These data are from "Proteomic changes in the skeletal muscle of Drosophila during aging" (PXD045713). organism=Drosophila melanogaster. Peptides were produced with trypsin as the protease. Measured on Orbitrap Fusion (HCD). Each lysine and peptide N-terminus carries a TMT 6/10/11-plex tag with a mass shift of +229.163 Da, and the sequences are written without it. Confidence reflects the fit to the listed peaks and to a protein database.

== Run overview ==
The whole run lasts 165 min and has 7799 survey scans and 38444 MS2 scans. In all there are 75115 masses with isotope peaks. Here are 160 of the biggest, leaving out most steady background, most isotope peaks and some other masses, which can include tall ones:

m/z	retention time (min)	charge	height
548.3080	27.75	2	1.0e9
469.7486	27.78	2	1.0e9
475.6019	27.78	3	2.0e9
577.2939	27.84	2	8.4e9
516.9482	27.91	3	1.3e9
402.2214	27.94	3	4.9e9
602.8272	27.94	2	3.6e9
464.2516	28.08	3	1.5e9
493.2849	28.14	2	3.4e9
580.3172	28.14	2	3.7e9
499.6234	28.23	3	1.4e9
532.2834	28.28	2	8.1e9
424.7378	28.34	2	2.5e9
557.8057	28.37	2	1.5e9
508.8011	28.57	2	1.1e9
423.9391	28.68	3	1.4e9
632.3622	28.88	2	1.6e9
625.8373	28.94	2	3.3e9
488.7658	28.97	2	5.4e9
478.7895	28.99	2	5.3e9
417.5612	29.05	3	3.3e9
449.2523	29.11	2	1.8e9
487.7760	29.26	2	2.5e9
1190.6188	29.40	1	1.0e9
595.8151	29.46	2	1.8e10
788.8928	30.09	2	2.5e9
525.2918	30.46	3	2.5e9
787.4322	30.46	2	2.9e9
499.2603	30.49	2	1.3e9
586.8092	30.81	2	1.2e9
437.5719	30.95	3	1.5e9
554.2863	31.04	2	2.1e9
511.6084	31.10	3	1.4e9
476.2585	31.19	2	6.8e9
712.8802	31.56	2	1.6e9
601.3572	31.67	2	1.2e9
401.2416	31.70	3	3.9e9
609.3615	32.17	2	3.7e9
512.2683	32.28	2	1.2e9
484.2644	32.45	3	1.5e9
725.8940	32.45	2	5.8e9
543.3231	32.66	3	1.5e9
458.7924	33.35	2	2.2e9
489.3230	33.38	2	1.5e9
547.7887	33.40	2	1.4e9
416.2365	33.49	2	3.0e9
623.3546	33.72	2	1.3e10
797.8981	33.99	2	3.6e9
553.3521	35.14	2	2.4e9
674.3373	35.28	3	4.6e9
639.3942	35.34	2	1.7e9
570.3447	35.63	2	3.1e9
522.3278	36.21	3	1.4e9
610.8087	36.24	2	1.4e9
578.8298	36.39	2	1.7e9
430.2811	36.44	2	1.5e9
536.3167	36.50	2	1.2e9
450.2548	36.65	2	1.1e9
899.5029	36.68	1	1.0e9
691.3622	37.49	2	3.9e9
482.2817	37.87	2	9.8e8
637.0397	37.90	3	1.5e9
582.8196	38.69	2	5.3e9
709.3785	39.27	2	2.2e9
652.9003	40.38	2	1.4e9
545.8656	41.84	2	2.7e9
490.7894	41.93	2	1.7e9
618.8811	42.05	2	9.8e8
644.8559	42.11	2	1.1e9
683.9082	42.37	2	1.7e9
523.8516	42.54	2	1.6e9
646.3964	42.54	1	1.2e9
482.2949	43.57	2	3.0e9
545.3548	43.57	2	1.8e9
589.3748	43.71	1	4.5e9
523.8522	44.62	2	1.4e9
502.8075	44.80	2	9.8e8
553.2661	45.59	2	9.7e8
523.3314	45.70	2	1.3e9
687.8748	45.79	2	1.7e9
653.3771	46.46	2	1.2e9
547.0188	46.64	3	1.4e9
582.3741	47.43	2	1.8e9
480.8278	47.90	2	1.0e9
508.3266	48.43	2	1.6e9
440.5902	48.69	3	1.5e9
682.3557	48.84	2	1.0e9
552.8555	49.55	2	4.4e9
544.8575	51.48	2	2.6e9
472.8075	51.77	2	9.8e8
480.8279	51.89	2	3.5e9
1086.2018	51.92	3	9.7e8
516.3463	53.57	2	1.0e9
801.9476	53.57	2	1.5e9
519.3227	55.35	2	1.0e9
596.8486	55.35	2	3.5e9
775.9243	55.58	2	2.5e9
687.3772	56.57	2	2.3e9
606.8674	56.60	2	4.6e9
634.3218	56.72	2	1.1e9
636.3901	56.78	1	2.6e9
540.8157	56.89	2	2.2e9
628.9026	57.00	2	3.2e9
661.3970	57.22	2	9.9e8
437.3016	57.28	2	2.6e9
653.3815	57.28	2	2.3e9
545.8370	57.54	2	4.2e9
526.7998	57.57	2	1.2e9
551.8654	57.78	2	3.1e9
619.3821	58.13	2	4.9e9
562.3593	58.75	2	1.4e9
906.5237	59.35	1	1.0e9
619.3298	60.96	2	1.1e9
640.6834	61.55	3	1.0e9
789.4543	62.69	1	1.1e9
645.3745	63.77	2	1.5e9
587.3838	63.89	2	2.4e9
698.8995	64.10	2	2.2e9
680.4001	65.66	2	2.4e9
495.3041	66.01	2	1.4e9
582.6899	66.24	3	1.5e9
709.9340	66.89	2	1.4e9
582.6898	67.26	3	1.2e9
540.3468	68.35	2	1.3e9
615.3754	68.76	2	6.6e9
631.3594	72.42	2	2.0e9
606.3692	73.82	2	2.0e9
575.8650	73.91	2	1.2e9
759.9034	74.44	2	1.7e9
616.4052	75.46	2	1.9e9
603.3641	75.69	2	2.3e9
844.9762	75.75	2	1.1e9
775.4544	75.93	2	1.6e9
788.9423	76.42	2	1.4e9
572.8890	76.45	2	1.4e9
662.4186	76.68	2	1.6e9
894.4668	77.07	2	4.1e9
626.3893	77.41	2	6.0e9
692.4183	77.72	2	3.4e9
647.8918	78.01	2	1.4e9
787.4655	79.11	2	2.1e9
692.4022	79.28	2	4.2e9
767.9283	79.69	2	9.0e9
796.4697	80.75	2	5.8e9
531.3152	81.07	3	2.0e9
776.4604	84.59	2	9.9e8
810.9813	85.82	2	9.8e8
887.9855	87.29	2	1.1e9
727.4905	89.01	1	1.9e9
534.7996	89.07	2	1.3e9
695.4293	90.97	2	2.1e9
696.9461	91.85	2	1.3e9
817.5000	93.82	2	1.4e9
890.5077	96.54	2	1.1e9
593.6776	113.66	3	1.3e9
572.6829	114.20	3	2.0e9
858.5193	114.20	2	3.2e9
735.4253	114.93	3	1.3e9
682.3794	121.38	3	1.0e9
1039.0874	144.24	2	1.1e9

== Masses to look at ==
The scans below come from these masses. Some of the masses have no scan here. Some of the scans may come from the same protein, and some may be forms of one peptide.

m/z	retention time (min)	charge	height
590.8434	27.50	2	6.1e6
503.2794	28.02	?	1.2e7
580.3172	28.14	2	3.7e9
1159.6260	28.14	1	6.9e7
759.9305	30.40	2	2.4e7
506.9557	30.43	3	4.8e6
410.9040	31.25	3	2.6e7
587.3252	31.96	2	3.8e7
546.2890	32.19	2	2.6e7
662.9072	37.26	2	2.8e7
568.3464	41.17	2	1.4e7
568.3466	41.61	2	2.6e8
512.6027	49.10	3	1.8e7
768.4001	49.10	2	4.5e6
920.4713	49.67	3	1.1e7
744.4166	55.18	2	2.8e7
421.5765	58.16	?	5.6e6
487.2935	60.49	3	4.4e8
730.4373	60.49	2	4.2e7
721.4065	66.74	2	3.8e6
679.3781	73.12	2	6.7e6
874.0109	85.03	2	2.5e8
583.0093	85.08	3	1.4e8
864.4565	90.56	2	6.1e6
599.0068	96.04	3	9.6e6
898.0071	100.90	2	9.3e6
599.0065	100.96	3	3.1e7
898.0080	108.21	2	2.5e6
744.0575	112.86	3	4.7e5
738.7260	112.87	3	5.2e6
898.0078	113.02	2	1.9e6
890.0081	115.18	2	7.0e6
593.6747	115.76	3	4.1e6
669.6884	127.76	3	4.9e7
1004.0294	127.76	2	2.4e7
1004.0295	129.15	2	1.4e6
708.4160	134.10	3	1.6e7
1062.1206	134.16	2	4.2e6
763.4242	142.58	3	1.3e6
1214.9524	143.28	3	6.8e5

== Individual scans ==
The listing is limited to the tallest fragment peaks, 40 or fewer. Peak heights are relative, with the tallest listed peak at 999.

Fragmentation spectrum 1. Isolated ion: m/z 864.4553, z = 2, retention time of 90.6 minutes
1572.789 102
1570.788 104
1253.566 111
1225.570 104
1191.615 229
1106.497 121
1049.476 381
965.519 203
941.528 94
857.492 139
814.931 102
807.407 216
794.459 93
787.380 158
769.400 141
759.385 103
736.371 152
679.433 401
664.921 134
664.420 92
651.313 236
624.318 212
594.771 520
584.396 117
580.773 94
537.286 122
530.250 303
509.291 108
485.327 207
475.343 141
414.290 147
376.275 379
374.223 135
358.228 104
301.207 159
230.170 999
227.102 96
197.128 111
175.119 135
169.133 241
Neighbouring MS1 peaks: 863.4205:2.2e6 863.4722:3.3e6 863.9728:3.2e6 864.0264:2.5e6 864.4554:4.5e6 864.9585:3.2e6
Peak labels: 376.275 -> y1, 475.343 -> y2, 679.433 -> y4, 794.459 -> y5, 941.528 -> y6, 1191.615 -> y8, 374.223 -> b2, 537.286 -> b3, 624.318 -> b4, 787.380 -> b5, 1049.476 -> b7, 1106.497 -> b8, 1253.566 -> b9, 509.291 -> a3, 759.385 -> a5, 1225.570 -> a9, 230.170 -> intact tag
Interpretation: GSYSYFDGFVK, 99%
Protein: Cuticular protein 51A (Cpr51A, Q7JZW0)

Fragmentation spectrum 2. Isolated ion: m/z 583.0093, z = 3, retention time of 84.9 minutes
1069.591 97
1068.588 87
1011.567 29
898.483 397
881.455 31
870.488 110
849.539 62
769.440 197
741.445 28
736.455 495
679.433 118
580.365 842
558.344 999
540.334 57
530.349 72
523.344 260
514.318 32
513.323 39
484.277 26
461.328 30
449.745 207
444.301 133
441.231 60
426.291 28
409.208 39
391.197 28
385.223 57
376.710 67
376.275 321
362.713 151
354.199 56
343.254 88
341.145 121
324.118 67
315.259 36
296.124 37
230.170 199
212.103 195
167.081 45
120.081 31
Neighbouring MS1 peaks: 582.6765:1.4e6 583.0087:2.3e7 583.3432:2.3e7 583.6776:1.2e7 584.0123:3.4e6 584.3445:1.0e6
Peak labels: 376.275 -> y1, 523.344 -> y2, 580.365 -> y3, 679.433 -> y4, 736.455 -> y5, 849.539 -> y6, 343.254 -> b1, 444.301 -> b2, 558.344 -> b3, 769.440 -> b5, 898.483 -> b6, 1011.567 -> b7, 1068.588 -> b8, 426.291 -> b2-H2O, 540.334 -> b3-H2O, 881.455 -> b6-NH3, 315.259 -> a1, 530.349 -> a3, 741.445 -> a5, 870.488 -> a6, 212.103 -> internal NP, 341.145 -> internal PNE, 120.081 -> immonium F, 230.170 -> intact tag, 1069.591 -> b8 13C
Interpretation: LTNPNEIGVGFK, 99%
Protein: AFG3 like matrix AAA peptidase subunit 2, isoform A (Afg3l2, Q8T4G5)

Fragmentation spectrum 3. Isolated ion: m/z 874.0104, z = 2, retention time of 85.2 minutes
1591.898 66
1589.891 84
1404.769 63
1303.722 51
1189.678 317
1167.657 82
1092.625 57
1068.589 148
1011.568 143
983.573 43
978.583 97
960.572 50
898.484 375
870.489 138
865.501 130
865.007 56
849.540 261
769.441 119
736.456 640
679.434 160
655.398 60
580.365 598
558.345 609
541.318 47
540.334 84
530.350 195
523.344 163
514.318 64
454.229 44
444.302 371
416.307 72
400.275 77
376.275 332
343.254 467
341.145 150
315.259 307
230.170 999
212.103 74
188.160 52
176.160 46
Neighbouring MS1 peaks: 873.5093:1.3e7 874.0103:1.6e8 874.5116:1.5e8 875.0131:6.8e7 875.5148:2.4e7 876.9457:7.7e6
Same neutral mass as scan 2, at another charge and at about the same time. Recurring here: that scan's b7, b8, y1, y2, y3, y4, y5 and y6.
Peak labels: 376.275 -> y1, 523.344 -> y2, 580.365 -> y3, 679.434 -> y4, 736.456 -> y5, 849.540 -> y6, 978.583 -> y7, 1092.625 -> y8, 1189.678 -> y9, 1303.722 -> y10, 1404.769 -> y11, 343.254 -> b1, 444.302 -> b2, 558.345 -> b3, 655.398 -> b4, 769.441 -> b5, 898.484 -> b6, 1011.568 -> b7, 1068.589 -> b8, 1167.657 -> b9, 960.572 -> y7-H2O, 540.334 -> b3-H2O, 541.318 -> b3-NH3, 315.259 -> a1, 416.307 -> a2, 530.350 -> a3, 870.489 -> a6, 983.573 -> a7, 865.007 -> parent-H2O²⁺, 865.501 -> parent-NH3²⁺, 212.103 -> internal NP, 341.145 -> internal PNE, 454.229 -> internal PNEI, 230.170 -> intact tag
Interpretation: LTNPNEIGVGFK, 99%
Protein: AFG3 like matrix AAA peptidase subunit 2, isoform A (Afg3l2, Q8T4G5)

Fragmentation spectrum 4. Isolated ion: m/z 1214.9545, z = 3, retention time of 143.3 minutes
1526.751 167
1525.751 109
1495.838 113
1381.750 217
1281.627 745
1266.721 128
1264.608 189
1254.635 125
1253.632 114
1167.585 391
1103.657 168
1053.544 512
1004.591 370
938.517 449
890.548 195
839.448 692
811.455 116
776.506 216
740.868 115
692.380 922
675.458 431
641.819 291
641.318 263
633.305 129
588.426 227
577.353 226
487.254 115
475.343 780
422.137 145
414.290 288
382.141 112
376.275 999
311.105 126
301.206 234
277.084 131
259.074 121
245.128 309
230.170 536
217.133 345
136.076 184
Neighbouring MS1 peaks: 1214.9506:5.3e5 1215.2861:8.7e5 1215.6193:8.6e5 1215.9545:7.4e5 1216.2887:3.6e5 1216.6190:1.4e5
Peak labels: 376.275 -> y1, 475.343 -> y2, 588.426 -> y3, 675.458 -> y4, 776.506 -> y5, 890.548 -> y6, 1004.591 -> y7, 1103.657 -> y8, 1266.721 -> y9, 1381.750 -> y10, 301.206 -> b1, 414.290 -> b2, 577.353 -> b3, 692.380 -> b4, 839.448 -> b5, 938.517 -> b6, 1053.544 -> b7, 1167.585 -> b8, 1281.627 -> b9, 1525.751 -> b11, 1264.608 -> b9-NH3, 811.455 -> a5, 1253.632 -> a9, 217.133 -> internal PF-CO, 245.128 -> internal PF, 259.074 -> internal EM[Oxidation]-H2O, 277.084 -> internal EM[Oxidation], 311.105 -> internal M[Oxidation]Y, 382.141 -> internal M[Oxidation]YA, 487.254 -> internal PFIE, 136.076 -> immonium Y, 230.170 -> intact tag, 1254.635 -> a9 13C, 1526.751 -> b11 13C
Interpretation: ALYDFVDNNPFIEM[Oxidation]YAIDYVNNTSIVK, 99%
Protein: GM14349p (anon-WO0153538.36, Q9VAC1)

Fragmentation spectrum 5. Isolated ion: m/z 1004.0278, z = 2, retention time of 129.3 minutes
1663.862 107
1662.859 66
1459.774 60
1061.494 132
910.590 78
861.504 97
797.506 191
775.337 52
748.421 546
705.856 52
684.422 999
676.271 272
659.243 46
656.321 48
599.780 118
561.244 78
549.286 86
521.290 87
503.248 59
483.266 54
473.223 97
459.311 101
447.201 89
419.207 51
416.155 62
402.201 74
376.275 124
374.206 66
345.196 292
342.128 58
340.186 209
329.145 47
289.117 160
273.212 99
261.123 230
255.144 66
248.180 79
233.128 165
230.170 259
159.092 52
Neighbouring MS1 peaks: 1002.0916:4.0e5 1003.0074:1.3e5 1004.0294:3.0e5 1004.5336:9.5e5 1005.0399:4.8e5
Peak labels: 483.266 -> y4, 1662.859 -> y14, 345.196 -> b1, 549.286 -> b3, 255.144 -> y2-NH3, 521.290 -> a3, 230.170 -> intact tag, 1663.862 -> y14 13C
Interpretation: DGFPLIEQTFFPNPR, 60%
Protein: Synapsin (Syn, Q24546), if the peptide is right

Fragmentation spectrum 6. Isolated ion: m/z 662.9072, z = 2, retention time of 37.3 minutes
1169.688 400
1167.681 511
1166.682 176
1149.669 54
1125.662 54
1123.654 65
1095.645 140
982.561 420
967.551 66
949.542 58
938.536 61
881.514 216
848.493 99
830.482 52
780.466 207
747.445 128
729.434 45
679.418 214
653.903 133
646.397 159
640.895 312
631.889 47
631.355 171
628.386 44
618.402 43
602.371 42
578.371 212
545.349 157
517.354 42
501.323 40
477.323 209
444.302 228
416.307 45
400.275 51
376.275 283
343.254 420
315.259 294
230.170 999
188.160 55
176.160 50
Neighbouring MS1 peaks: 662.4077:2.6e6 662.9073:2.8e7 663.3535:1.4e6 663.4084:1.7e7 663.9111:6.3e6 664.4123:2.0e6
Peak labels: 376.275 -> y1, 477.323 -> y2, 578.371 -> y3, 679.418 -> y4, 780.466 -> y5, 881.514 -> y6, 982.561 -> y7, 343.254 -> b1, 444.302 -> b2, 545.349 -> b3, 646.397 -> b4, 747.445 -> b5, 848.493 -> b6, 949.542 -> b7, 628.386 -> b4-H2O, 729.434 -> b5-H2O, 830.482 -> b6-H2O, 315.259 -> a1, 416.307 -> a2, 517.354 -> a3, 618.402 -> a4, 653.903 -> parent-H2O²⁺, 230.170 -> intact tag
Interpretation: LTTTTTTK, 99%
Protein: Translation initiation factor eIF2B subunit delta (eIF2Bdelta, Q9W1Q8)

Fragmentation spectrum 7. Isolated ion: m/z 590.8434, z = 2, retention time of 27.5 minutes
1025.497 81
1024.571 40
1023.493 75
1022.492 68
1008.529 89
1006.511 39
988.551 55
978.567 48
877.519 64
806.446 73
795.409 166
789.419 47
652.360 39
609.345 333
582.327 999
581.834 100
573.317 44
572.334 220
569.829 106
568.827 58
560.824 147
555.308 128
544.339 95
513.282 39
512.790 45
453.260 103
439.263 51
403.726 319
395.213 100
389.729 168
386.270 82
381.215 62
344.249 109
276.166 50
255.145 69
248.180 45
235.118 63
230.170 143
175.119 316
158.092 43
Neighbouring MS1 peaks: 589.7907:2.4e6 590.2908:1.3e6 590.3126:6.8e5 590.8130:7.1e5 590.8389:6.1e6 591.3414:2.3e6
Peak labels: 175.119 -> y1, 276.166 -> y2, 609.345 -> y5, 795.409 -> y7, 386.270 -> b1, 572.334 -> b3, 806.446 -> b5, 403.726 -> b5²⁺, 453.260 -> b6²⁺, 158.092 -> y1-NH3, 555.308 -> b3-NH3, 652.360 -> b4-NH3, 789.419 -> b5-NH3, 395.213 -> b5-NH3²⁺, 988.551 -> b7-H2O, 544.339 -> a3, 581.834 -> parent-H2O²⁺, 582.327 -> parent-NH3²⁺, 235.118 -> internal PH, 230.170 -> intact tag
Interpretation: RGEPHVTR, 90%
Protein: Serine/threonine-protein phosphatase PP2A (mts, P23696)

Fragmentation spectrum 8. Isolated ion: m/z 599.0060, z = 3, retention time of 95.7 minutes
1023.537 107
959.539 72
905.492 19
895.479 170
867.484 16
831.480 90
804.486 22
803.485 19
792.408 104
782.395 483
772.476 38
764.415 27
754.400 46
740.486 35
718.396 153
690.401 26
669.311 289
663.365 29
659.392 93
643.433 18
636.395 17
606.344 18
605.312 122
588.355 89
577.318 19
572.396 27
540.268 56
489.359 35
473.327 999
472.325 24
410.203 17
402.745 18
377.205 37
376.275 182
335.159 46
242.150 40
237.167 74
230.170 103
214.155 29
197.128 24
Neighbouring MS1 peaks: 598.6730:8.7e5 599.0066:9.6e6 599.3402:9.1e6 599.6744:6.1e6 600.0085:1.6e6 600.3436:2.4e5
Peak labels: 376.275 -> y1, 473.327 -> y2, 237.167 -> y2²⁺, 588.355 -> y3, 659.392 -> y4, 772.476 -> y5, 377.205 -> b1, 540.268 -> b2, 669.311 -> b3, 782.395 -> b4, 895.479 -> b5, 1023.537 -> b6, 605.312 -> b3-CH4SO, 718.396 -> b4-CH4SO, 831.480 -> b5-CH4SO, 959.539 -> b6-CH4SO, 754.400 -> a4, 867.484 -> a5, 214.155 -> internal IQ-CO, 242.150 -> internal IQ, 230.170 -> intact tag
Interpretation: M[Oxidation]YELIQIADPK, 99%
Protein: GM14349p (anon-WO0153538.36, Q9VAC1)

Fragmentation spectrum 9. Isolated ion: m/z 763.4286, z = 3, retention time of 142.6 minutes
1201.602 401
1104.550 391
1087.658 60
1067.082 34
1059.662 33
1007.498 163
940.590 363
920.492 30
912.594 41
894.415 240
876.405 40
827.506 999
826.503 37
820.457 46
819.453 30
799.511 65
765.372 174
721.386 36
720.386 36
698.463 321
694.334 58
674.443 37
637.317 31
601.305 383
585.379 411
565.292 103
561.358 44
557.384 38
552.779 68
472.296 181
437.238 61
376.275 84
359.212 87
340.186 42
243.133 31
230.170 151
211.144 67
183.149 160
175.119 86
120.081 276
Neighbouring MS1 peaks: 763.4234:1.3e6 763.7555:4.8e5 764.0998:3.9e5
Peak labels: 175.119 -> y1, 565.292 -> y5, 694.334 -> y6, 765.372 -> y7, 894.415 -> y8, 1007.498 -> y9, 1104.550 -> y10, 552.779 -> y10²⁺, 1201.602 -> y11, 601.305 -> y11²⁺, 359.212 -> b1, 472.296 -> b2, 585.379 -> b3, 698.463 -> b4, 827.506 -> b5, 940.590 -> b6, 1087.658 -> b7, 876.405 -> y8-H2O, 557.384 -> a3, 799.511 -> a5, 912.594 -> a6, 1059.662 -> a7, 183.149 -> internal PI-CO, 211.144 -> internal PI, 243.133 -> internal LE, 340.186 -> internal PIE, 437.238 -> internal PPIE, 637.317 -> internal PPIEAE, 120.081 -> immonium F, 230.170 -> intact tag
Interpretation: ELLLELFPPIEAESTTTR, 90%
Protein: 2-(3-amino-3-carboxypropyl)histidine synthase subunit 2 (Dph2, Q9VFE9)

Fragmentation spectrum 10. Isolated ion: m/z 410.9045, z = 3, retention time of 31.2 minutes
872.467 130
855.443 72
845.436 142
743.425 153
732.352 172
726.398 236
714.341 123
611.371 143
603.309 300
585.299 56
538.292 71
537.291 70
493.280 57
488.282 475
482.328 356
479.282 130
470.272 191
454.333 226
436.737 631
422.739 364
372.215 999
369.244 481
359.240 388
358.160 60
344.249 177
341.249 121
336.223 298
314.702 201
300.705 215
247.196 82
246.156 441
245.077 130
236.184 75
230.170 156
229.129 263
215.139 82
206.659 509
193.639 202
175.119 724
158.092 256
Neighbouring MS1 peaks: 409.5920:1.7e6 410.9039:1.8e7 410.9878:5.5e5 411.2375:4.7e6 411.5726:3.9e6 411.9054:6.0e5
Peak labels: 175.119 -> y1, 246.156 -> y2, 488.282 -> y4, 603.309 -> y5, 732.352 -> y6, 845.436 -> y7, 193.639 -> b1²⁺, 314.702 -> b3²⁺, 743.425 -> b4, 372.215 -> b4²⁺, 493.280 -> b6²⁺, 158.092 -> y1-NH3, 229.129 -> y2-NH3, 470.272 -> y4-H2O, 585.299 -> y5-H2O, 714.341 -> y6-H2O, 482.328 -> b2-NH3, 611.371 -> b3-NH3, 726.398 -> b4-NH3, 245.077 -> internal ED, 358.160 -> internal LED, 230.170 -> intact tag
Interpretation: RLEDIEAR, 65%; or RLDEEIAR, 5%

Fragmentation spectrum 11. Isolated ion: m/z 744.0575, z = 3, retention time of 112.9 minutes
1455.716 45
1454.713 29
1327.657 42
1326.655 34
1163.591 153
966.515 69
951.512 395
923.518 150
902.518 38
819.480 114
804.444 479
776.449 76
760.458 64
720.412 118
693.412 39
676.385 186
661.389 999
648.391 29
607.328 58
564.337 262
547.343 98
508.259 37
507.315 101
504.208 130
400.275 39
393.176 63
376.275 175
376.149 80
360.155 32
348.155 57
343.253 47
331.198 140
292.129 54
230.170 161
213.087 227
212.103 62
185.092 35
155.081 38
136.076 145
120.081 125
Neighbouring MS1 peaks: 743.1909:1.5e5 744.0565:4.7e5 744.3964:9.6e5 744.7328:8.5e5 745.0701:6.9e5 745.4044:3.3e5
Peak labels: 376.275 -> y1, 507.315 -> y2, 564.337 -> y3, 776.449 -> y5, 343.253 -> b1, 400.275 -> b2, 547.343 -> b3, 676.385 -> b4, 804.444 -> b5, 951.512 -> b6, 1163.591 -> b8, 1326.655 -> b9, 1454.713 -> b10, 648.391 -> a4, 923.518 -> a6, 185.092 -> internal PD-CO, 213.087 -> internal PD, 292.129 -> internal YQ, 360.155 -> internal FPD, 376.149 -> internal PDY, 504.208 -> internal PDYQ, 120.081 -> immonium F, 136.076 -> immonium Y, 230.170 -> intact tag, 1327.657 -> b9 13C, 1455.716 -> b10 13C
Interpretation: LGFEQFPDYQVP[Oxidation]GMK, 60%; or LGFEQFP[Oxidation]DYQVPGMK, 30%; or LGFEQFPDYQVPGM[Oxidation]K, 5%
The doubt is over which residue is modified.
Protein: Proteasome subunit beta type-1 (Prosbeta6, P40304)

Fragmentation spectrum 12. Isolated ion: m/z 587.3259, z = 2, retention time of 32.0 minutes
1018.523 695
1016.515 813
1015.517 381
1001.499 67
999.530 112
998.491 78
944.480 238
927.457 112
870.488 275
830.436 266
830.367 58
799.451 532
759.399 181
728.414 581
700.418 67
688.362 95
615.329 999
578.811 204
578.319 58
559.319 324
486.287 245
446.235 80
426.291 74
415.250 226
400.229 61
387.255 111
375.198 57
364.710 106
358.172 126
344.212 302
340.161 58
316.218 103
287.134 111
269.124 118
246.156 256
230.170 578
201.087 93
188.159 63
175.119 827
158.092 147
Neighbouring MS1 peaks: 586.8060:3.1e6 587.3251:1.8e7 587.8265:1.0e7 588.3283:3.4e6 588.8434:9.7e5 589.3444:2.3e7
Peak labels: 175.119 -> y1, 375.198 -> y3, 446.235 -> y4, 559.319 -> y5, 688.362 -> y6, 759.399 -> y7, 830.436 -> y8, 344.212 -> b1, 415.250 -> b2, 486.287 -> b3, 615.329 -> b4, 728.414 -> b5, 799.451 -> b6, 870.488 -> b7, 999.530 -> b8, 158.092 -> y1-NH3, 287.134 -> y2-NH3, 358.172 -> y3-NH3, 316.218 -> a1, 387.255 -> a2, 700.418 -> a5, 578.319 -> parent-H2O²⁺, 578.811 -> parent-NH3²⁺, 201.087 -> internal AE, 230.170 -> intact tag
Interpretation: NAAELAAER, 99%
Protein: Pre-mRNA-splicing factor RBM22 (Dmel\CG14641, Q95RB1)

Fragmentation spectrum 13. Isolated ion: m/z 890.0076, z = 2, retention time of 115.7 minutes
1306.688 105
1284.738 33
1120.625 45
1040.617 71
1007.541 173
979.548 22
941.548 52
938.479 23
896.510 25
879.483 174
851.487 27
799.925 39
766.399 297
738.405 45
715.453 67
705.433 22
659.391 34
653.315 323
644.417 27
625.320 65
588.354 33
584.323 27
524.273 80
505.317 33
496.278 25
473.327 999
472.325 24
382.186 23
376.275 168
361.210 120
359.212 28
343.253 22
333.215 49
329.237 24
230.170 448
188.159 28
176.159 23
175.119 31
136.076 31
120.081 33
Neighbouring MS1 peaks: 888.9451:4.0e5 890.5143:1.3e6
Relative to scan 8, this peptide measures about 16.00 Da lighter. Shared peaks include scan 8's y1, y2, y3 and y4. Shifted by that mass: that scan's b1 to 361.210, b2 to 524.273, b3 to 653.315, b4 to 766.399, b5 to 879.483.
Peak labels: 376.275 -> y1, 473.327 -> y2, 588.354 -> y3, 659.391 -> y4, 361.210 -> b1, 524.273 -> b2, 653.315 -> b3, 766.399 -> b4, 879.483 -> b5, 1007.541 -> b6, 1120.625 -> b7, 1306.688 -> b9, 333.215 -> a1, 496.278 -> a2, 625.320 -> a3, 738.405 -> a4, 851.487 -> a5, 979.548 -> a6, 136.076 -> immonium Y, 230.170 -> intact tag
Interpretation: MYELIQIADPK, 99%
Protein: GM14349p (anon-WO0153538.36, Q9VAC1)

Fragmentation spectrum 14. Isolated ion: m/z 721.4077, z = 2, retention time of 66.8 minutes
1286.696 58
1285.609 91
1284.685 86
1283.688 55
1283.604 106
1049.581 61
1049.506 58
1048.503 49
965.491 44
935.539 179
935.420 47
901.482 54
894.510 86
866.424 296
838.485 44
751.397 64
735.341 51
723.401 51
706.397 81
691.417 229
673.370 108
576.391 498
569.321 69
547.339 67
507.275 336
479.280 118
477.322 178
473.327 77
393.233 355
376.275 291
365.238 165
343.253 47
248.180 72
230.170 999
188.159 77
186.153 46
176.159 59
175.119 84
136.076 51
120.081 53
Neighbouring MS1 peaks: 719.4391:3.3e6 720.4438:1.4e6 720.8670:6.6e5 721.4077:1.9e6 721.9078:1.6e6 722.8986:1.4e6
Peak labels: 376.275 -> y1, 477.322 -> y2, 576.391 -> y3, 691.417 -> y4, 838.485 -> y5, 935.539 -> y6, 1049.581 -> y7, 393.233 -> b1, 507.275 -> b2, 751.397 -> b4, 866.424 -> b5, 965.491 -> b6, 1049.506 -> b7-NH3, 365.238 -> a1, 479.280 -> a2, 723.401 -> a4, 120.081 -> immonium F, 136.076 -> immonium Y, 230.170 -> intact tag
Interpretation: YNPFDVTK, 99%
Protein: Catalase (Cat, P17336)

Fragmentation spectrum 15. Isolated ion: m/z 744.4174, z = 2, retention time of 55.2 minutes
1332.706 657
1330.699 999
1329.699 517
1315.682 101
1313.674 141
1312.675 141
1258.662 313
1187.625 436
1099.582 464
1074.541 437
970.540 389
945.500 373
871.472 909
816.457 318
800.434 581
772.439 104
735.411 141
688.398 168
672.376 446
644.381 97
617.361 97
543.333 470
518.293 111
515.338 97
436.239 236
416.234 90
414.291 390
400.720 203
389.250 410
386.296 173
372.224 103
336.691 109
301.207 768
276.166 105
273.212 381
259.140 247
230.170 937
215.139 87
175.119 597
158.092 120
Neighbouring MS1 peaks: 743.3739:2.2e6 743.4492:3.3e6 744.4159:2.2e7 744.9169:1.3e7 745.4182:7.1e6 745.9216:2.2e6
Peak labels: 175.119 -> y1, 276.166 -> y2, 389.250 -> y3, 518.293 -> y4, 617.361 -> y5, 688.398 -> y6, 816.457 -> y7, 945.500 -> y8, 1074.541 -> y9, 1187.625 -> y10, 301.207 -> b1, 414.291 -> b2, 543.333 -> b3, 672.376 -> b4, 800.434 -> b5, 871.472 -> b6, 970.540 -> b7, 1099.582 -> b8, 158.092 -> y1-NH3, 259.140 -> y2-NH3, 372.224 -> y3-NH3, 273.212 -> a1, 386.296 -> a2, 515.338 -> a3, 644.381 -> a4, 772.439 -> a5, 735.411 -> parent-H2O²⁺, 215.139 -> internal LT, 230.170 -> intact tag
Interpretation: AIEEQAVELTR, 99%
Protein: Golgin-245 (Golgin245, Q9W1R3)

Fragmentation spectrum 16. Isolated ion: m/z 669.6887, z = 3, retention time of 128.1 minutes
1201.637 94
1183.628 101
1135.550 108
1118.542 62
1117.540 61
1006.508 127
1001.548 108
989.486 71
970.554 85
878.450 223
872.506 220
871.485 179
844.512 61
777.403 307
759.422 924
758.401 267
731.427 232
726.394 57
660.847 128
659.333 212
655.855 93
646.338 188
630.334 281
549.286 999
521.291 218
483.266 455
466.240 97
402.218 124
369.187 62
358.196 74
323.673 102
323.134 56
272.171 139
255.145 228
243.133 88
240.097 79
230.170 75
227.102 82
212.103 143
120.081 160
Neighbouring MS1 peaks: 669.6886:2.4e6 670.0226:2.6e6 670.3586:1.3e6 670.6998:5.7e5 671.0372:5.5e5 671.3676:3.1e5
Peak labels: 272.171 -> y2, 483.266 -> y4, 630.334 -> y5, 777.403 -> y6, 878.450 -> y7, 1006.508 -> y8, 1135.550 -> y9, 402.218 -> b2, 549.286 -> b3, 646.338 -> b4, 759.422 -> b5, 872.506 -> b6, 1001.548 -> b7, 255.145 -> y2-NH3, 369.187 -> y3-NH3, 466.240 -> y4-NH3, 989.486 -> y8-NH3, 1117.540 -> y9-H2O, 521.291 -> a3, 731.427 -> a5, 844.512 -> a6, 212.103 -> internal PN, 243.133 -> internal IE, 120.081 -> immonium F, 230.170 -> intact tag, 1118.542 -> y9-H2O 13C
Interpretation: DGFPLIEQTFFPNPR, 99%
Protein: Synapsin (Syn, Q24546)

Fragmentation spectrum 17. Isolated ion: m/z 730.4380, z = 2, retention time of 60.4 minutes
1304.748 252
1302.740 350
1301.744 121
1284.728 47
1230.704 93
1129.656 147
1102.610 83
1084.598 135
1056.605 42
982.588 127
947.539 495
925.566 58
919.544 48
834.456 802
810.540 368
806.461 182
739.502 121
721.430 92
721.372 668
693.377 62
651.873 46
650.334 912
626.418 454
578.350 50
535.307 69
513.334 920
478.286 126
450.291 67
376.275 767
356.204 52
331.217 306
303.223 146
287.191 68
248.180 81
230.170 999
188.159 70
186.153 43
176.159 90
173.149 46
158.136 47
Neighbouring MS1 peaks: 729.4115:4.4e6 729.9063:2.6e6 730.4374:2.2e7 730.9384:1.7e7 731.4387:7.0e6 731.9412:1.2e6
Peak labels: 376.275 -> y1, 513.334 -> y2, 626.418 -> y3, 739.502 -> y4, 810.540 -> y5, 925.566 -> y6, 982.588 -> y7, 1129.656 -> y8, 331.217 -> b1, 478.286 -> b2, 535.307 -> b3, 650.334 -> b4, 721.372 -> b5, 834.456 -> b6, 947.539 -> b7, 1084.598 -> b8, 303.223 -> a1, 450.291 -> a2, 693.377 -> a5, 806.461 -> a6, 919.544 -> a7, 1056.605 -> a8, 721.430 -> parent-H2O²⁺, 230.170 -> intact tag
Interpretation: TFGDAIIHK, 99%
Protein: GM14349p (anon-WO0153538.36, Q9VAC1)

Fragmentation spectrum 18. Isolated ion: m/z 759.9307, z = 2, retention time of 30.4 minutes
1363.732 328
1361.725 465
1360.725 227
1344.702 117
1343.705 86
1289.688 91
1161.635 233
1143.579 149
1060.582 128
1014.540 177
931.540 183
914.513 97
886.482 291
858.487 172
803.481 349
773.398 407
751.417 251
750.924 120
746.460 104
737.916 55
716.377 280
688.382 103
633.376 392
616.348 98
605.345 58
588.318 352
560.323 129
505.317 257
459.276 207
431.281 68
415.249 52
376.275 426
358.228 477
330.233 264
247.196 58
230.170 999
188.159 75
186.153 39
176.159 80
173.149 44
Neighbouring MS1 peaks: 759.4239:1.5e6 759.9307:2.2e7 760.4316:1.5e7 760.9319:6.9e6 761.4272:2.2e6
Peak labels: 376.275 -> y1, 505.317 -> y2, 633.376 -> y3, 746.460 -> y4, 803.481 -> y5, 931.540 -> y6, 1060.582 -> y7, 1161.635 -> y8, 358.228 -> b1, 459.276 -> b2, 588.318 -> b3, 716.377 -> b4, 773.398 -> b5, 886.482 -> b6, 1014.540 -> b7, 1143.579 -> b8, 616.348 -> y3-NH3, 914.513 -> y6-NH3, 330.233 -> a1, 431.281 -> a2, 560.323 -> a3, 688.382 -> a4, 858.487 -> a6, 750.924 -> parent-H2O²⁺, 751.417 -> parent-NH3²⁺, 230.170 -> intact tag
Interpretation: QTEQGIQEK, 99%
Protein: Golgin-245 (Golgin245, Q9W1R3)

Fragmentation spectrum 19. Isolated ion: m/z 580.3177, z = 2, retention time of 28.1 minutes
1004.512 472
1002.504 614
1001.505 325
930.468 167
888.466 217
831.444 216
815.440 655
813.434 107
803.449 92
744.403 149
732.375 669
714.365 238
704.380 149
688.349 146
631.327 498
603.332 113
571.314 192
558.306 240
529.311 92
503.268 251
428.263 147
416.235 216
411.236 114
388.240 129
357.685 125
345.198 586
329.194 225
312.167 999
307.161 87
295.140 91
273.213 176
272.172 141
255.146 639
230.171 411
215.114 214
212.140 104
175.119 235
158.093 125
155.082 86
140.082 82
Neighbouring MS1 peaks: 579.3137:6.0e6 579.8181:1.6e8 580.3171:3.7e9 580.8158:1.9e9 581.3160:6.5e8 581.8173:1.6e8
Peak labels: 175.119 -> y1, 272.172 -> y2, 329.194 -> y3, 428.263 -> y4, 529.311 -> y5, 744.403 -> y7, 815.440 -> y8, 345.198 -> b1, 416.235 -> b2, 503.268 -> b3, 631.327 -> b4, 732.375 -> b5, 831.444 -> b6, 888.466 -> b7, 158.093 -> y1-NH3, 255.146 -> y2-NH3, 312.167 -> y3-NH3, 411.236 -> y4-NH3, 714.365 -> b5-H2O, 813.434 -> b6-H2O, 388.240 -> a2, 603.332 -> a4, 704.380 -> a5, 803.449 -> a6, 571.314 -> parent-H2O²⁺, 155.082 -> internal GP, 230.171 -> intact tag
Interpretation: DASQTVGPR, 99%
Protein: Catalase (Cat, P17336)

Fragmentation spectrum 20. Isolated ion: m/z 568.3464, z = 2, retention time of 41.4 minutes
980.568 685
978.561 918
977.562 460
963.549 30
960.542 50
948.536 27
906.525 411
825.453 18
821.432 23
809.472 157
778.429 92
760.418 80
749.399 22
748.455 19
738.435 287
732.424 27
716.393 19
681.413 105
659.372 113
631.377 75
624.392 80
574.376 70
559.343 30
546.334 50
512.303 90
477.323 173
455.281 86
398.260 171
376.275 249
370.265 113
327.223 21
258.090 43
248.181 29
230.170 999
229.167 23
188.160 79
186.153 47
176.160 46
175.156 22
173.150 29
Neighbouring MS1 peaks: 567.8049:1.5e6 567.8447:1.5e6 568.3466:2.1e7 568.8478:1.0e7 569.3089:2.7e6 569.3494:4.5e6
Peak labels: 376.275 -> y1, 624.392 -> y3, 681.413 -> y4, 809.472 -> y6, 327.223 -> b1, 455.281 -> b3, 512.303 -> b4, 760.418 -> b6, 732.424 -> a6, 559.343 -> parent-H2O²⁺, 230.170 -> intact tag
Interpretation: PGAGTFK, 30%; or PAGGTFK, 25%; or PGAGFTK, 25%
The order of two neighbouring residues is in doubt.
Protein: RNA-binding protein lark (lark, Q94901), if the peptide is right

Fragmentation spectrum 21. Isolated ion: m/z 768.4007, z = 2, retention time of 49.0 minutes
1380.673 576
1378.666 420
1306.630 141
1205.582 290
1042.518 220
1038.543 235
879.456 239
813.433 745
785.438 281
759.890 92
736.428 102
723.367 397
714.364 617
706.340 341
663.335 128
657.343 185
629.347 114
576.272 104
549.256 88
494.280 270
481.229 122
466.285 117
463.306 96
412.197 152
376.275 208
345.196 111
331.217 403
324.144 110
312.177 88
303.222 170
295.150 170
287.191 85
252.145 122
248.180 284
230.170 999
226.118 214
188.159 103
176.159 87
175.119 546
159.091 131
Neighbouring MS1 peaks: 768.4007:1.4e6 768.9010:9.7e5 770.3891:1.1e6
Peak labels: 175.119 -> y1, 312.177 -> y2, 723.367 -> y5, 879.456 -> y7, 1042.518 -> y8, 1205.582 -> y9, 331.217 -> b1, 494.280 -> b2, 657.343 -> b3, 714.364 -> b4, 813.433 -> b5, 1038.543 -> b7, 295.150 -> y2-NH3, 481.229 -> y3-NH3, 706.340 -> y5-NH3, 303.222 -> a1, 466.285 -> a2, 629.347 -> a3, 785.438 -> a5, 759.890 -> parent-NH3²⁺, 226.118 -> internal PQ, 324.144 -> internal WH, 412.197 -> internal PQW, 549.256 -> internal PQWH, 159.091 -> immonium W, 230.170 -> intact tag
Interpretation: TYYGVPQWHR, 99%
Protein: Larval serum protein 2 (Lsp2, Q24388)

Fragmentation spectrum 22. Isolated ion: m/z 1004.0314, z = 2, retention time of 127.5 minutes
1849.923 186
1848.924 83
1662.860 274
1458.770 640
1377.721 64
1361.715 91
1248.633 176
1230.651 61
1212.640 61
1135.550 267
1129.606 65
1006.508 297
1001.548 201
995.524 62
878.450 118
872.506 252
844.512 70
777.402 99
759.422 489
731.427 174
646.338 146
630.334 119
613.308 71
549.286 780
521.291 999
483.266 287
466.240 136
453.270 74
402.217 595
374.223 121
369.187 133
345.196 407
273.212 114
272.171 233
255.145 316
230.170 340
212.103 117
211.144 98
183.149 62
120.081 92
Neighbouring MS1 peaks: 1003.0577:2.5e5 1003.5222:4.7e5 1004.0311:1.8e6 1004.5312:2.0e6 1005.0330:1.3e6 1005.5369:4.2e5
Same neutral mass as scan 16, at another charge. The peaks in common include scan 16's b7, y2, y4, y5, y6, y7, y8 and y9.
Peak labels: 272.171 -> y2, 483.266 -> y4, 630.334 -> y5, 777.402 -> y6, 878.450 -> y7, 1006.508 -> y8, 1135.550 -> y9, 1248.633 -> y10, 1361.715 -> y11, 1458.770 -> y12, 1662.860 -> y14, 345.196 -> b1, 402.217 -> b2, 549.286 -> b3, 646.338 -> b4, 759.422 -> b5, 872.506 -> b6, 1001.548 -> b7, 1129.606 -> b8, 1230.651 -> b9, 1377.721 -> b10, 255.145 -> y2-NH3, 369.187 -> y3-NH3, 466.240 -> y4-NH3, 613.308 -> y5-NH3, 1212.640 -> b9-H2O, 374.223 -> a2, 521.291 -> a3, 731.427 -> a5, 844.512 -> a6, 995.524 -> parent-NH3²⁺, 183.149 -> internal PL-CO, 211.144 -> internal PL, 212.103 -> internal PN, 453.270 -> internal PLIE, 120.081 -> immonium F, 230.170 -> intact tag
Interpretation: DGFPLIEQTFFPNPR, 99%
Protein: Synapsin (Syn, Q24546)

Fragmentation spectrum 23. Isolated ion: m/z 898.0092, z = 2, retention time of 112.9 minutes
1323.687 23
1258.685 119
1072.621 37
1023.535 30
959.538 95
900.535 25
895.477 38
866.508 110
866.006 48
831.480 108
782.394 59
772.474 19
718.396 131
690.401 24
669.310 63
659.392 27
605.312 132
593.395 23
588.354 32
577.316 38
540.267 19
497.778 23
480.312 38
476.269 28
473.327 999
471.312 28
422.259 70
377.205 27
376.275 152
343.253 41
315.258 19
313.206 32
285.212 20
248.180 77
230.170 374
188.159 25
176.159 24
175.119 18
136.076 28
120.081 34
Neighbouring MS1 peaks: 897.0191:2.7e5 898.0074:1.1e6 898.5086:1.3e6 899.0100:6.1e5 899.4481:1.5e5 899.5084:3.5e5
Same neutral mass as scan 8, at another charge, but 17 min later. The peaks in common include that scan's b4, b5, b6, y1, y2, y3, y4 and y5.
Peak labels: 376.275 -> y1, 473.327 -> y2, 588.354 -> y3, 659.392 -> y4, 772.474 -> y5, 900.535 -> y6, 377.205 -> b1, 540.267 -> b2, 669.310 -> b3, 782.394 -> b4, 895.477 -> b5, 1023.535 -> b6, 476.269 -> b2-CH4SO, 605.312 -> b3-CH4SO, 718.396 -> b4-CH4SO, 831.480 -> b5-CH4SO, 959.538 -> b6-CH4SO, 1072.621 -> b7-CH4SO, 1258.685 -> b9-CH4SO, 866.006 -> parent-CH4SO²⁺, 136.076 -> immonium Y, 230.170 -> intact tag
Interpretation: M[Oxidation]YELIQIADPK, 99%
Protein: GM14349p (anon-WO0153538.36, Q9VAC1)

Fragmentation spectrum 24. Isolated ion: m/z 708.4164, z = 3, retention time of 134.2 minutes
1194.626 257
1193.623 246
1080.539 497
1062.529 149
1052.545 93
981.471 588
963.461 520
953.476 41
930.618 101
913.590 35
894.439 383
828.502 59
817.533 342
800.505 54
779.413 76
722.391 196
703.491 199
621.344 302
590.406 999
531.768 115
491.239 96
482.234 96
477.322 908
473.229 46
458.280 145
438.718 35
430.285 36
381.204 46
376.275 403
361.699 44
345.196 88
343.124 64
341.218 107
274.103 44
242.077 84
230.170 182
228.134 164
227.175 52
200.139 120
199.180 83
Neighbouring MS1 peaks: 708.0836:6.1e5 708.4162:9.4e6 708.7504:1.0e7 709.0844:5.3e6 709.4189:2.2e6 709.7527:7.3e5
Peak labels: 376.275 -> y1, 477.322 -> y2, 590.406 -> y3, 703.491 -> y4, 817.533 -> y5, 930.618 -> y6, 345.196 -> b1, 458.280 -> b2, 621.344 -> b3, 722.391 -> b4, 779.413 -> b5, 894.439 -> b6, 981.471 -> b7, 1080.539 -> b8, 1193.623 -> b9, 800.505 -> y5-NH3, 913.590 -> y6-NH3, 963.461 -> b7-H2O, 1062.529 -> b8-H2O, 430.285 -> a2, 953.476 -> a7, 1052.545 -> a8, 199.180 -> internal LI-CO, 200.139 -> internal IN-CO, 227.175 -> internal LI, 228.134 -> internal IN, 274.103 -> internal TGD, 341.218 -> internal LIN, 230.170 -> intact tag, 1194.626 -> b9 13C
Interpretation: DIYTGDSVLINIITK, 99%
Protein: Proteasome subunit beta type-1 (Prosbeta6, P40304)

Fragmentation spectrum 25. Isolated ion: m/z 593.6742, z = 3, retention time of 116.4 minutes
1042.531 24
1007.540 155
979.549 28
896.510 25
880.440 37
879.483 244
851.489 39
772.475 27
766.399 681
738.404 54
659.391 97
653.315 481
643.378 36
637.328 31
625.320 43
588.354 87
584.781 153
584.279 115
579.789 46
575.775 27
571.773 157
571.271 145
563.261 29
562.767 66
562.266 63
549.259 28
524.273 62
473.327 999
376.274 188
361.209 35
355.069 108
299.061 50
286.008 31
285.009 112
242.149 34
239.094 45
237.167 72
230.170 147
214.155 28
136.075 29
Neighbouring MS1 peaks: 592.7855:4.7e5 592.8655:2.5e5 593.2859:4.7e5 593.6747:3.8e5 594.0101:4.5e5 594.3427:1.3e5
Same neutral mass as scan 13, in a different charge state. Shared peaks include that scan's b3, b4, b5, b6, y1, y2, y3 and y4.
Peak labels: 376.274 -> y1, 473.327 -> y2, 237.167 -> y2²⁺, 588.354 -> y3, 659.391 -> y4, 772.475 -> y5, 361.209 -> b1, 524.273 -> b2, 653.315 -> b3, 766.399 -> b4, 879.483 -> b5, 1007.540 -> b6, 625.320 -> a3, 738.404 -> a4, 851.489 -> a5, 979.549 -> a6, 214.155 -> internal IQ-CO, 242.149 -> internal IQ, 136.075 -> immonium Y, 230.170 -> intact tag
Interpretation: MYELIQIADPK, 99%
Protein: GM14349p (anon-WO0153538.36, Q9VAC1)

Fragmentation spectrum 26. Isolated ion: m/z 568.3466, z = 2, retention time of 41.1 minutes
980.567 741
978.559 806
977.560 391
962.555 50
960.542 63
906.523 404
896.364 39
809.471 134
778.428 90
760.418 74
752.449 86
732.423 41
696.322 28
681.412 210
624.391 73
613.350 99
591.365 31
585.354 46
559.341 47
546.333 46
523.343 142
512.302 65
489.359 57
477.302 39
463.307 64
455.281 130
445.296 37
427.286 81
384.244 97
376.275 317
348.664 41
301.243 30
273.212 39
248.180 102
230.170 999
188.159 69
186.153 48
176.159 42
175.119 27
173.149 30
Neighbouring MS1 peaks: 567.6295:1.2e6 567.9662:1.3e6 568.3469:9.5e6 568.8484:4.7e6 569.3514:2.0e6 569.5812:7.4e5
Peak labels: 376.275 -> y1, 523.343 -> y2, 624.391 -> y3, 681.412 -> y4, 752.449 -> y5, 809.471 -> y6, 384.244 -> b2, 455.281 -> b3, 512.302 -> b4, 613.350 -> b5, 760.418 -> b6, 427.286 -> a3, 585.354 -> a5, 732.423 -> a6, 559.341 -> parent-H2O²⁺, 230.170 -> intact tag
Interpretation: PGAGTFK, 99%
Protein: RNA-binding protein lark (lark, Q94901)

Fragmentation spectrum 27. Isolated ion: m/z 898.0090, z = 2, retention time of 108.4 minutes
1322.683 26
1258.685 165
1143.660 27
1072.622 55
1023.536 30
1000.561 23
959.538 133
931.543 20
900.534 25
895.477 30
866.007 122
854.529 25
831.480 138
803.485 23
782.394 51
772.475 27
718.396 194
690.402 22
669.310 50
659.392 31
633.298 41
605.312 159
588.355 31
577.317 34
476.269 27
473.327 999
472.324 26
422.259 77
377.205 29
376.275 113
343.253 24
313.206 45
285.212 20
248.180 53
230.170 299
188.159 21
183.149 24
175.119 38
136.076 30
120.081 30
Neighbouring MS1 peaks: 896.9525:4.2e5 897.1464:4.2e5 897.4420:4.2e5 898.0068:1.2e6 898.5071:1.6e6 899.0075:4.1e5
Same precursor as scan 23, but 4 min earlier. The peaks in common include scan 23's b5, b6, y1, y2, y3, y4, y5 and y6.
Peak labels: 376.275 -> y1, 473.327 -> y2, 588.355 -> y3, 659.392 -> y4, 772.475 -> y5, 900.534 -> y6, 377.205 -> b1, 669.310 -> b3, 782.394 -> b4, 895.477 -> b5, 1023.536 -> b6, 1322.683 -> b9, 476.269 -> b2-CH4SO, 605.312 -> b3-CH4SO, 718.396 -> b4-CH4SO, 831.480 -> b5-CH4SO, 959.538 -> b6-CH4SO, 1072.622 -> b7-CH4SO, 1143.660 -> b8-CH4SO, 1258.685 -> b9-CH4SO, 866.007 -> parent-CH4SO²⁺, 136.076 -> immonium Y, 230.170 -> intact tag
Interpretation: M[Oxidation]YELIQIADPK, 99%
Protein: GM14349p (anon-WO0153538.36, Q9VAC1)

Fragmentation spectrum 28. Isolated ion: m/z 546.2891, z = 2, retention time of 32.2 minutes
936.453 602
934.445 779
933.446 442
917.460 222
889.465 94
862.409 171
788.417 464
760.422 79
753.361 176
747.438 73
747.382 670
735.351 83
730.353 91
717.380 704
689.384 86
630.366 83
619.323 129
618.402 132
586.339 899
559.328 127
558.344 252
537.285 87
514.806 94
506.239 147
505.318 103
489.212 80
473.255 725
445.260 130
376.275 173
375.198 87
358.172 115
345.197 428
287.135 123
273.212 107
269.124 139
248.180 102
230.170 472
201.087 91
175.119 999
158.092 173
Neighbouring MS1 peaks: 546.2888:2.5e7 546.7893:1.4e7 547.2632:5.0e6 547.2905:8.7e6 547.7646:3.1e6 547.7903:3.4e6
Peak labels: 175.119 -> y1, 375.198 -> y3, 506.239 -> y4, 619.323 -> y5, 747.382 -> y6, 345.197 -> b1, 473.255 -> b2, 586.339 -> b3, 717.380 -> b4, 788.417 -> b5, 917.460 -> b6, 158.092 -> y1-NH3, 287.135 -> y2-NH3, 358.172 -> y3-NH3, 489.212 -> y4-NH3, 730.353 -> y6-NH3, 445.260 -> a2, 558.344 -> a3, 689.384 -> a4, 760.422 -> a5, 889.465 -> a6, 537.285 -> parent-H2O²⁺, 201.087 -> internal AE, 230.170 -> intact tag
Interpretation: DQIMAER, 99%
Protein: Translation initiation factor eIF2B subunit delta (eIF2Bdelta, Q9W1Q8)

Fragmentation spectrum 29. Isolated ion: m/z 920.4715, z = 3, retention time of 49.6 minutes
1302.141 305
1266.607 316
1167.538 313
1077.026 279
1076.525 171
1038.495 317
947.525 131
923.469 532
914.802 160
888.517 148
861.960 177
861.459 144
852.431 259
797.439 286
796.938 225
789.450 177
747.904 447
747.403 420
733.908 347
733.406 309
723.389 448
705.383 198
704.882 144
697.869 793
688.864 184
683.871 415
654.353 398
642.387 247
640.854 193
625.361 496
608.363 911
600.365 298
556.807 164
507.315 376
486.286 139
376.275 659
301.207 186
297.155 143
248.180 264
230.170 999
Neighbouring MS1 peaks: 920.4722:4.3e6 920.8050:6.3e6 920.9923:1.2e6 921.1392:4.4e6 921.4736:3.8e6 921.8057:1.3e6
Peak labels: 376.275 -> y1, 507.315 -> y2, 608.363 -> y3, 723.389 -> y4, 852.431 -> y5, 923.469 -> y6, 1038.495 -> y7, 1167.538 -> y8, 1266.607 -> y9, 301.207 -> b1, 486.286 -> b3, 642.387 -> b4, 654.353 -> b10²⁺, 697.869 -> b11²⁺, 747.403 -> b12²⁺, 796.938 -> b13²⁺, 861.459 -> b14²⁺, 1076.525 -> b18²⁺, 705.383 -> y4-H2O, 625.361 -> b4-NH3, 947.525 -> b7-NH3, 688.864 -> b11-H2O²⁺, 914.802 -> parent-NH3³⁺, 230.170 -> intact tag, 747.904 -> b12²⁺ 13C, 797.439 -> b13²⁺ 13C, 861.960 -> b14²⁺ 13C, 1077.026 -> b18²⁺ 13C
Interpretation: AGQRPPQTQNSVVEDAEDTMK, 99%
Protein: Synapsin (Syn, Q24546)

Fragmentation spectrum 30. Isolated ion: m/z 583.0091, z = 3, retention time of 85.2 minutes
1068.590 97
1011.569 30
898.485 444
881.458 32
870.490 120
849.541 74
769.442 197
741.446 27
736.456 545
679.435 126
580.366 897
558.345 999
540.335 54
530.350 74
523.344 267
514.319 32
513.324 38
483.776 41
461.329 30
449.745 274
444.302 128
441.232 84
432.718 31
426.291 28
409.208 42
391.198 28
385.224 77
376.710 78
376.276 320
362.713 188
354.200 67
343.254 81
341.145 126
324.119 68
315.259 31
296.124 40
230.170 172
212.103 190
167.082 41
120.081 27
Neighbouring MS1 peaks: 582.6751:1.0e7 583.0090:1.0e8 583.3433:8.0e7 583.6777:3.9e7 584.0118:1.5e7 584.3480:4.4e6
The same precursor as scan 2 and at about the same time. Recurring here: scan 2's b7, b8, y1, y2, y3, y4, y5 and y6.
Peak labels: 376.276 -> y1, 523.344 -> y2, 580.366 -> y3, 679.435 -> y4, 736.456 -> y5, 849.541 -> y6, 343.254 -> b1, 444.302 -> b2, 558.345 -> b3, 769.442 -> b5, 898.485 -> b6, 1011.569 -> b7, 1068.590 -> b8, 426.291 -> b2-H2O, 540.335 -> b3-H2O, 881.458 -> b6-NH3, 315.259 -> a1, 530.350 -> a3, 741.446 -> a5, 870.490 -> a6, 212.103 -> internal NP, 341.145 -> internal PNE, 120.081 -> immonium F, 230.170 -> intact tag
Interpretation: LTNPNEIGVGFK, 99%
Protein: AFG3 like matrix AAA peptidase subunit 2, isoform A (Afg3l2, Q8T4G5)

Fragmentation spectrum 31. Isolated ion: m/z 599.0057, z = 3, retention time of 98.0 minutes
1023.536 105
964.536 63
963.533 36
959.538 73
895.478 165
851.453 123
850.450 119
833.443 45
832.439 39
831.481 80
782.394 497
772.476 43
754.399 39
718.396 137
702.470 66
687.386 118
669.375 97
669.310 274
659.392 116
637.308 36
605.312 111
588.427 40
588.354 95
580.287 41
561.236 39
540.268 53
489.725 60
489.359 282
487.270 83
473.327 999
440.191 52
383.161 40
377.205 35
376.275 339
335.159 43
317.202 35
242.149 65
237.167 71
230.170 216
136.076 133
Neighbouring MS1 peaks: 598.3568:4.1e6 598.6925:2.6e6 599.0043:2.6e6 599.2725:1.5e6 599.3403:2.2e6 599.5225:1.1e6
The same precursor as scan 8, but 2 min later. Shared peaks include that scan's b5, b6, y1, y2, y2²⁺, y3, y4 and y5.
Peak labels: 376.275 -> y1, 473.327 -> y2, 237.167 -> y2²⁺, 588.354 -> y3, 659.392 -> y4, 772.476 -> y5, 377.205 -> b1, 540.268 -> b2, 669.310 -> b3, 782.394 -> b4, 895.478 -> b5, 1023.536 -> b6, 605.312 -> b3-CH4SO, 718.396 -> b4-CH4SO, 831.481 -> b5-CH4SO, 959.538 -> b6-CH4SO, 754.399 -> a4, 242.149 -> internal IQ, 136.076 -> immonium Y, 230.170 -> intact tag
Interpretation: M[Oxidation]YELIQIADPK, 99%
Protein: GM14349p (anon-WO0153538.36, Q9VAC1)

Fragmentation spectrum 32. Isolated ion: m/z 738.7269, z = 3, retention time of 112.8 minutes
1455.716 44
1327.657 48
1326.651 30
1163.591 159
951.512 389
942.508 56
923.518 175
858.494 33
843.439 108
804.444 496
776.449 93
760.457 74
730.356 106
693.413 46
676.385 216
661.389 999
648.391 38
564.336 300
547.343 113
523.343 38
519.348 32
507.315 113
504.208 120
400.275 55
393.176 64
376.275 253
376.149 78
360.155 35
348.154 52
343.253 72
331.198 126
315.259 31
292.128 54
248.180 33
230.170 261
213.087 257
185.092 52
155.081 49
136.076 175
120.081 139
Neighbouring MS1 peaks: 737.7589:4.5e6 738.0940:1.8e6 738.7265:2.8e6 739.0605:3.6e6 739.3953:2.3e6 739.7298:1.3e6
Peak labels: 376.275 -> y1, 507.315 -> y2, 564.336 -> y3, 661.389 -> y4, 331.198 -> y4²⁺, 760.457 -> y5, 343.253 -> b1, 400.275 -> b2, 547.343 -> b3, 676.385 -> b4, 804.444 -> b5, 951.512 -> b6, 1163.591 -> b8, 1326.651 -> b9, 315.259 -> a1, 519.348 -> a3, 648.391 -> a4, 776.449 -> a5, 923.518 -> a6, 155.081 -> internal PG, 185.092 -> internal PD-CO, 213.087 -> internal PD, 292.128 -> internal YQ, 360.155 -> internal FPD, 376.149 -> internal PDY, 504.208 -> internal PDYQ, 120.081 -> immonium F, 136.076 -> immonium Y, 230.170 -> intact tag, 1327.657 -> b9 13C
Interpretation: LGFEQFPDYQVPGMK, 99%
Protein: Proteasome subunit beta type-1 (Prosbeta6, P40304)

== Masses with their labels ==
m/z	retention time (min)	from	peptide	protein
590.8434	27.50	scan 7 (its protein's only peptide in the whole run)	RGEPHVTR	mts (rests on one peptide)
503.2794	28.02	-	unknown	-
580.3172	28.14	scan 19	DASQTVGPR	Cat
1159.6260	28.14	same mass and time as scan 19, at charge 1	DASQTVGPR	Cat
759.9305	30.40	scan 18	QTEQGIQEK	Golgin245
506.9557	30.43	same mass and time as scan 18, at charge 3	QTEQGIQEK	Golgin245
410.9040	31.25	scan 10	RLEDIEAR (uncertain)	-
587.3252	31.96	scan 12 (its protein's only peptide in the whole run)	NAAELAAER	Pre-mRNA-splicing factor RBM22 (Q95RB1) (rests on one peptide)
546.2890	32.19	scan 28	DQIMAER	eIF2Bdelta
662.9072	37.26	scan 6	LTTTTTTK	eIF2Bdelta
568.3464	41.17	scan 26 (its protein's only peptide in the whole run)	PGAGTFK	lark (rests on one peptide)
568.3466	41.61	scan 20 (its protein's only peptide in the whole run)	PGAGTFK (only a guess)	lark, if the peptide is right (rests on one peptide)
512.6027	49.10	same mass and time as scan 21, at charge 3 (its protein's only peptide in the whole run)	TYYGVPQWHR	Lsp2 (rests on one peptide)
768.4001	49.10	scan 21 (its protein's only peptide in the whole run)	TYYGVPQWHR	Lsp2 (rests on one peptide)
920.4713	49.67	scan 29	AGQRPPQTQNSVVEDAEDTMK	Syn
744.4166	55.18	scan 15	AIEEQAVELTR	Golgin245
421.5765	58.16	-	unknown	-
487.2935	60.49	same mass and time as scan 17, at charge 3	TFGDAIIHK	GM14349p (Q9VAC1)
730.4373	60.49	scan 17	TFGDAIIHK	GM14349p (Q9VAC1)
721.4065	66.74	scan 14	YNPFDVTK	Cat
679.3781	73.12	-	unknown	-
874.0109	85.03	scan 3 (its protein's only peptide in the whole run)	LTNPNEIGVGFK	Afg3l2 (rests on one peptide)
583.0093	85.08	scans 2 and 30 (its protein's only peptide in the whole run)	LTNPNEIGVGFK	Afg3l2 (rests on one peptide)
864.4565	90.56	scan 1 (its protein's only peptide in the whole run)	GSYSYFDGFVK	Cpr51A (rests on one peptide)
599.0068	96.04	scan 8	M[Oxidation]YELIQIADPK	GM14349p (Q9VAC1)
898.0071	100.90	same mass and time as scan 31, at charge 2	M[Oxidation]YELIQIADPK	GM14349p (Q9VAC1)
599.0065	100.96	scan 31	M[Oxidation]YELIQIADPK	GM14349p (Q9VAC1)
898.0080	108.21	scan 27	M[Oxidation]YELIQIADPK	GM14349p (Q9VAC1)
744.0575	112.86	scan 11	LGFEQFPDYQVP[Oxidation]GMK (site uncertain)	Prosbeta6
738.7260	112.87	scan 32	LGFEQFPDYQVPGMK	Prosbeta6
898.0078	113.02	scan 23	M[Oxidation]YELIQIADPK	GM14349p (Q9VAC1)
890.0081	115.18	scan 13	MYELIQIADPK	GM14349p (Q9VAC1)
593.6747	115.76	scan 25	MYELIQIADPK	GM14349p (Q9VAC1)
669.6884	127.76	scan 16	DGFPLIEQTFFPNPR	Syn
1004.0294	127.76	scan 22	DGFPLIEQTFFPNPR	Syn
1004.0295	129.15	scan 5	DGFPLIEQTFFPNPR (uncertain)	Syn, if the peptide is right
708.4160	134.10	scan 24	DIYTGDSVLINIITK	Prosbeta6
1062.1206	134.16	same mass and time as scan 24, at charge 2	DIYTGDSVLINIITK	Prosbeta6
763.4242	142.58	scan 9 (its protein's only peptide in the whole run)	ELLLELFPPIEAESTTTR	Dph2 (rests on one peptide)
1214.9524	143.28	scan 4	ALYDFVDNNPFIEM[Oxidation]YAIDYVNNTSIVK	GM14349p (Q9VAC1)

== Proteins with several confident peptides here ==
- Scans 4, 8, 13, 17, 23, 25, 27 and 31: 3 peptides of GM14349p (anon-WO0153538.36, Q9VAC1). These scans cover residues 201-209, 315-341 and 447-457 of its 477 residues.
- Scans 6 and 28: 2 peptides of Translation initiation factor eIF2B subunit delta (eIF2Bdelta, Q9W1Q8). These scans cover residues 66-72 and 121-128 of its 626 residues.
- Scans 11, 24 and 32: 2 peptides of Proteasome subunit beta type-1 (Prosbeta6, P40304). These scans cover residues 4-18 and 208-222 of its 235 residues.
- Scans 14 and 19: 2 peptides of Catalase (Cat, P17336). These scans cover residues 37-45 and 292-299 of its 506 residues.
- Scans 15 and 18: 2 peptides of Golgin-245 (Golgin245, Q9W1R3). These scans cover residues 1037-1045 and 1209-1219 of its 1489 residues.
- Scans 16, 22 and 29: 2 peptides of Synapsin (Syn, Q24546). These scans cover residues 260-274 and 548-568 of its 1025 residues. Scan 5 may belong here too.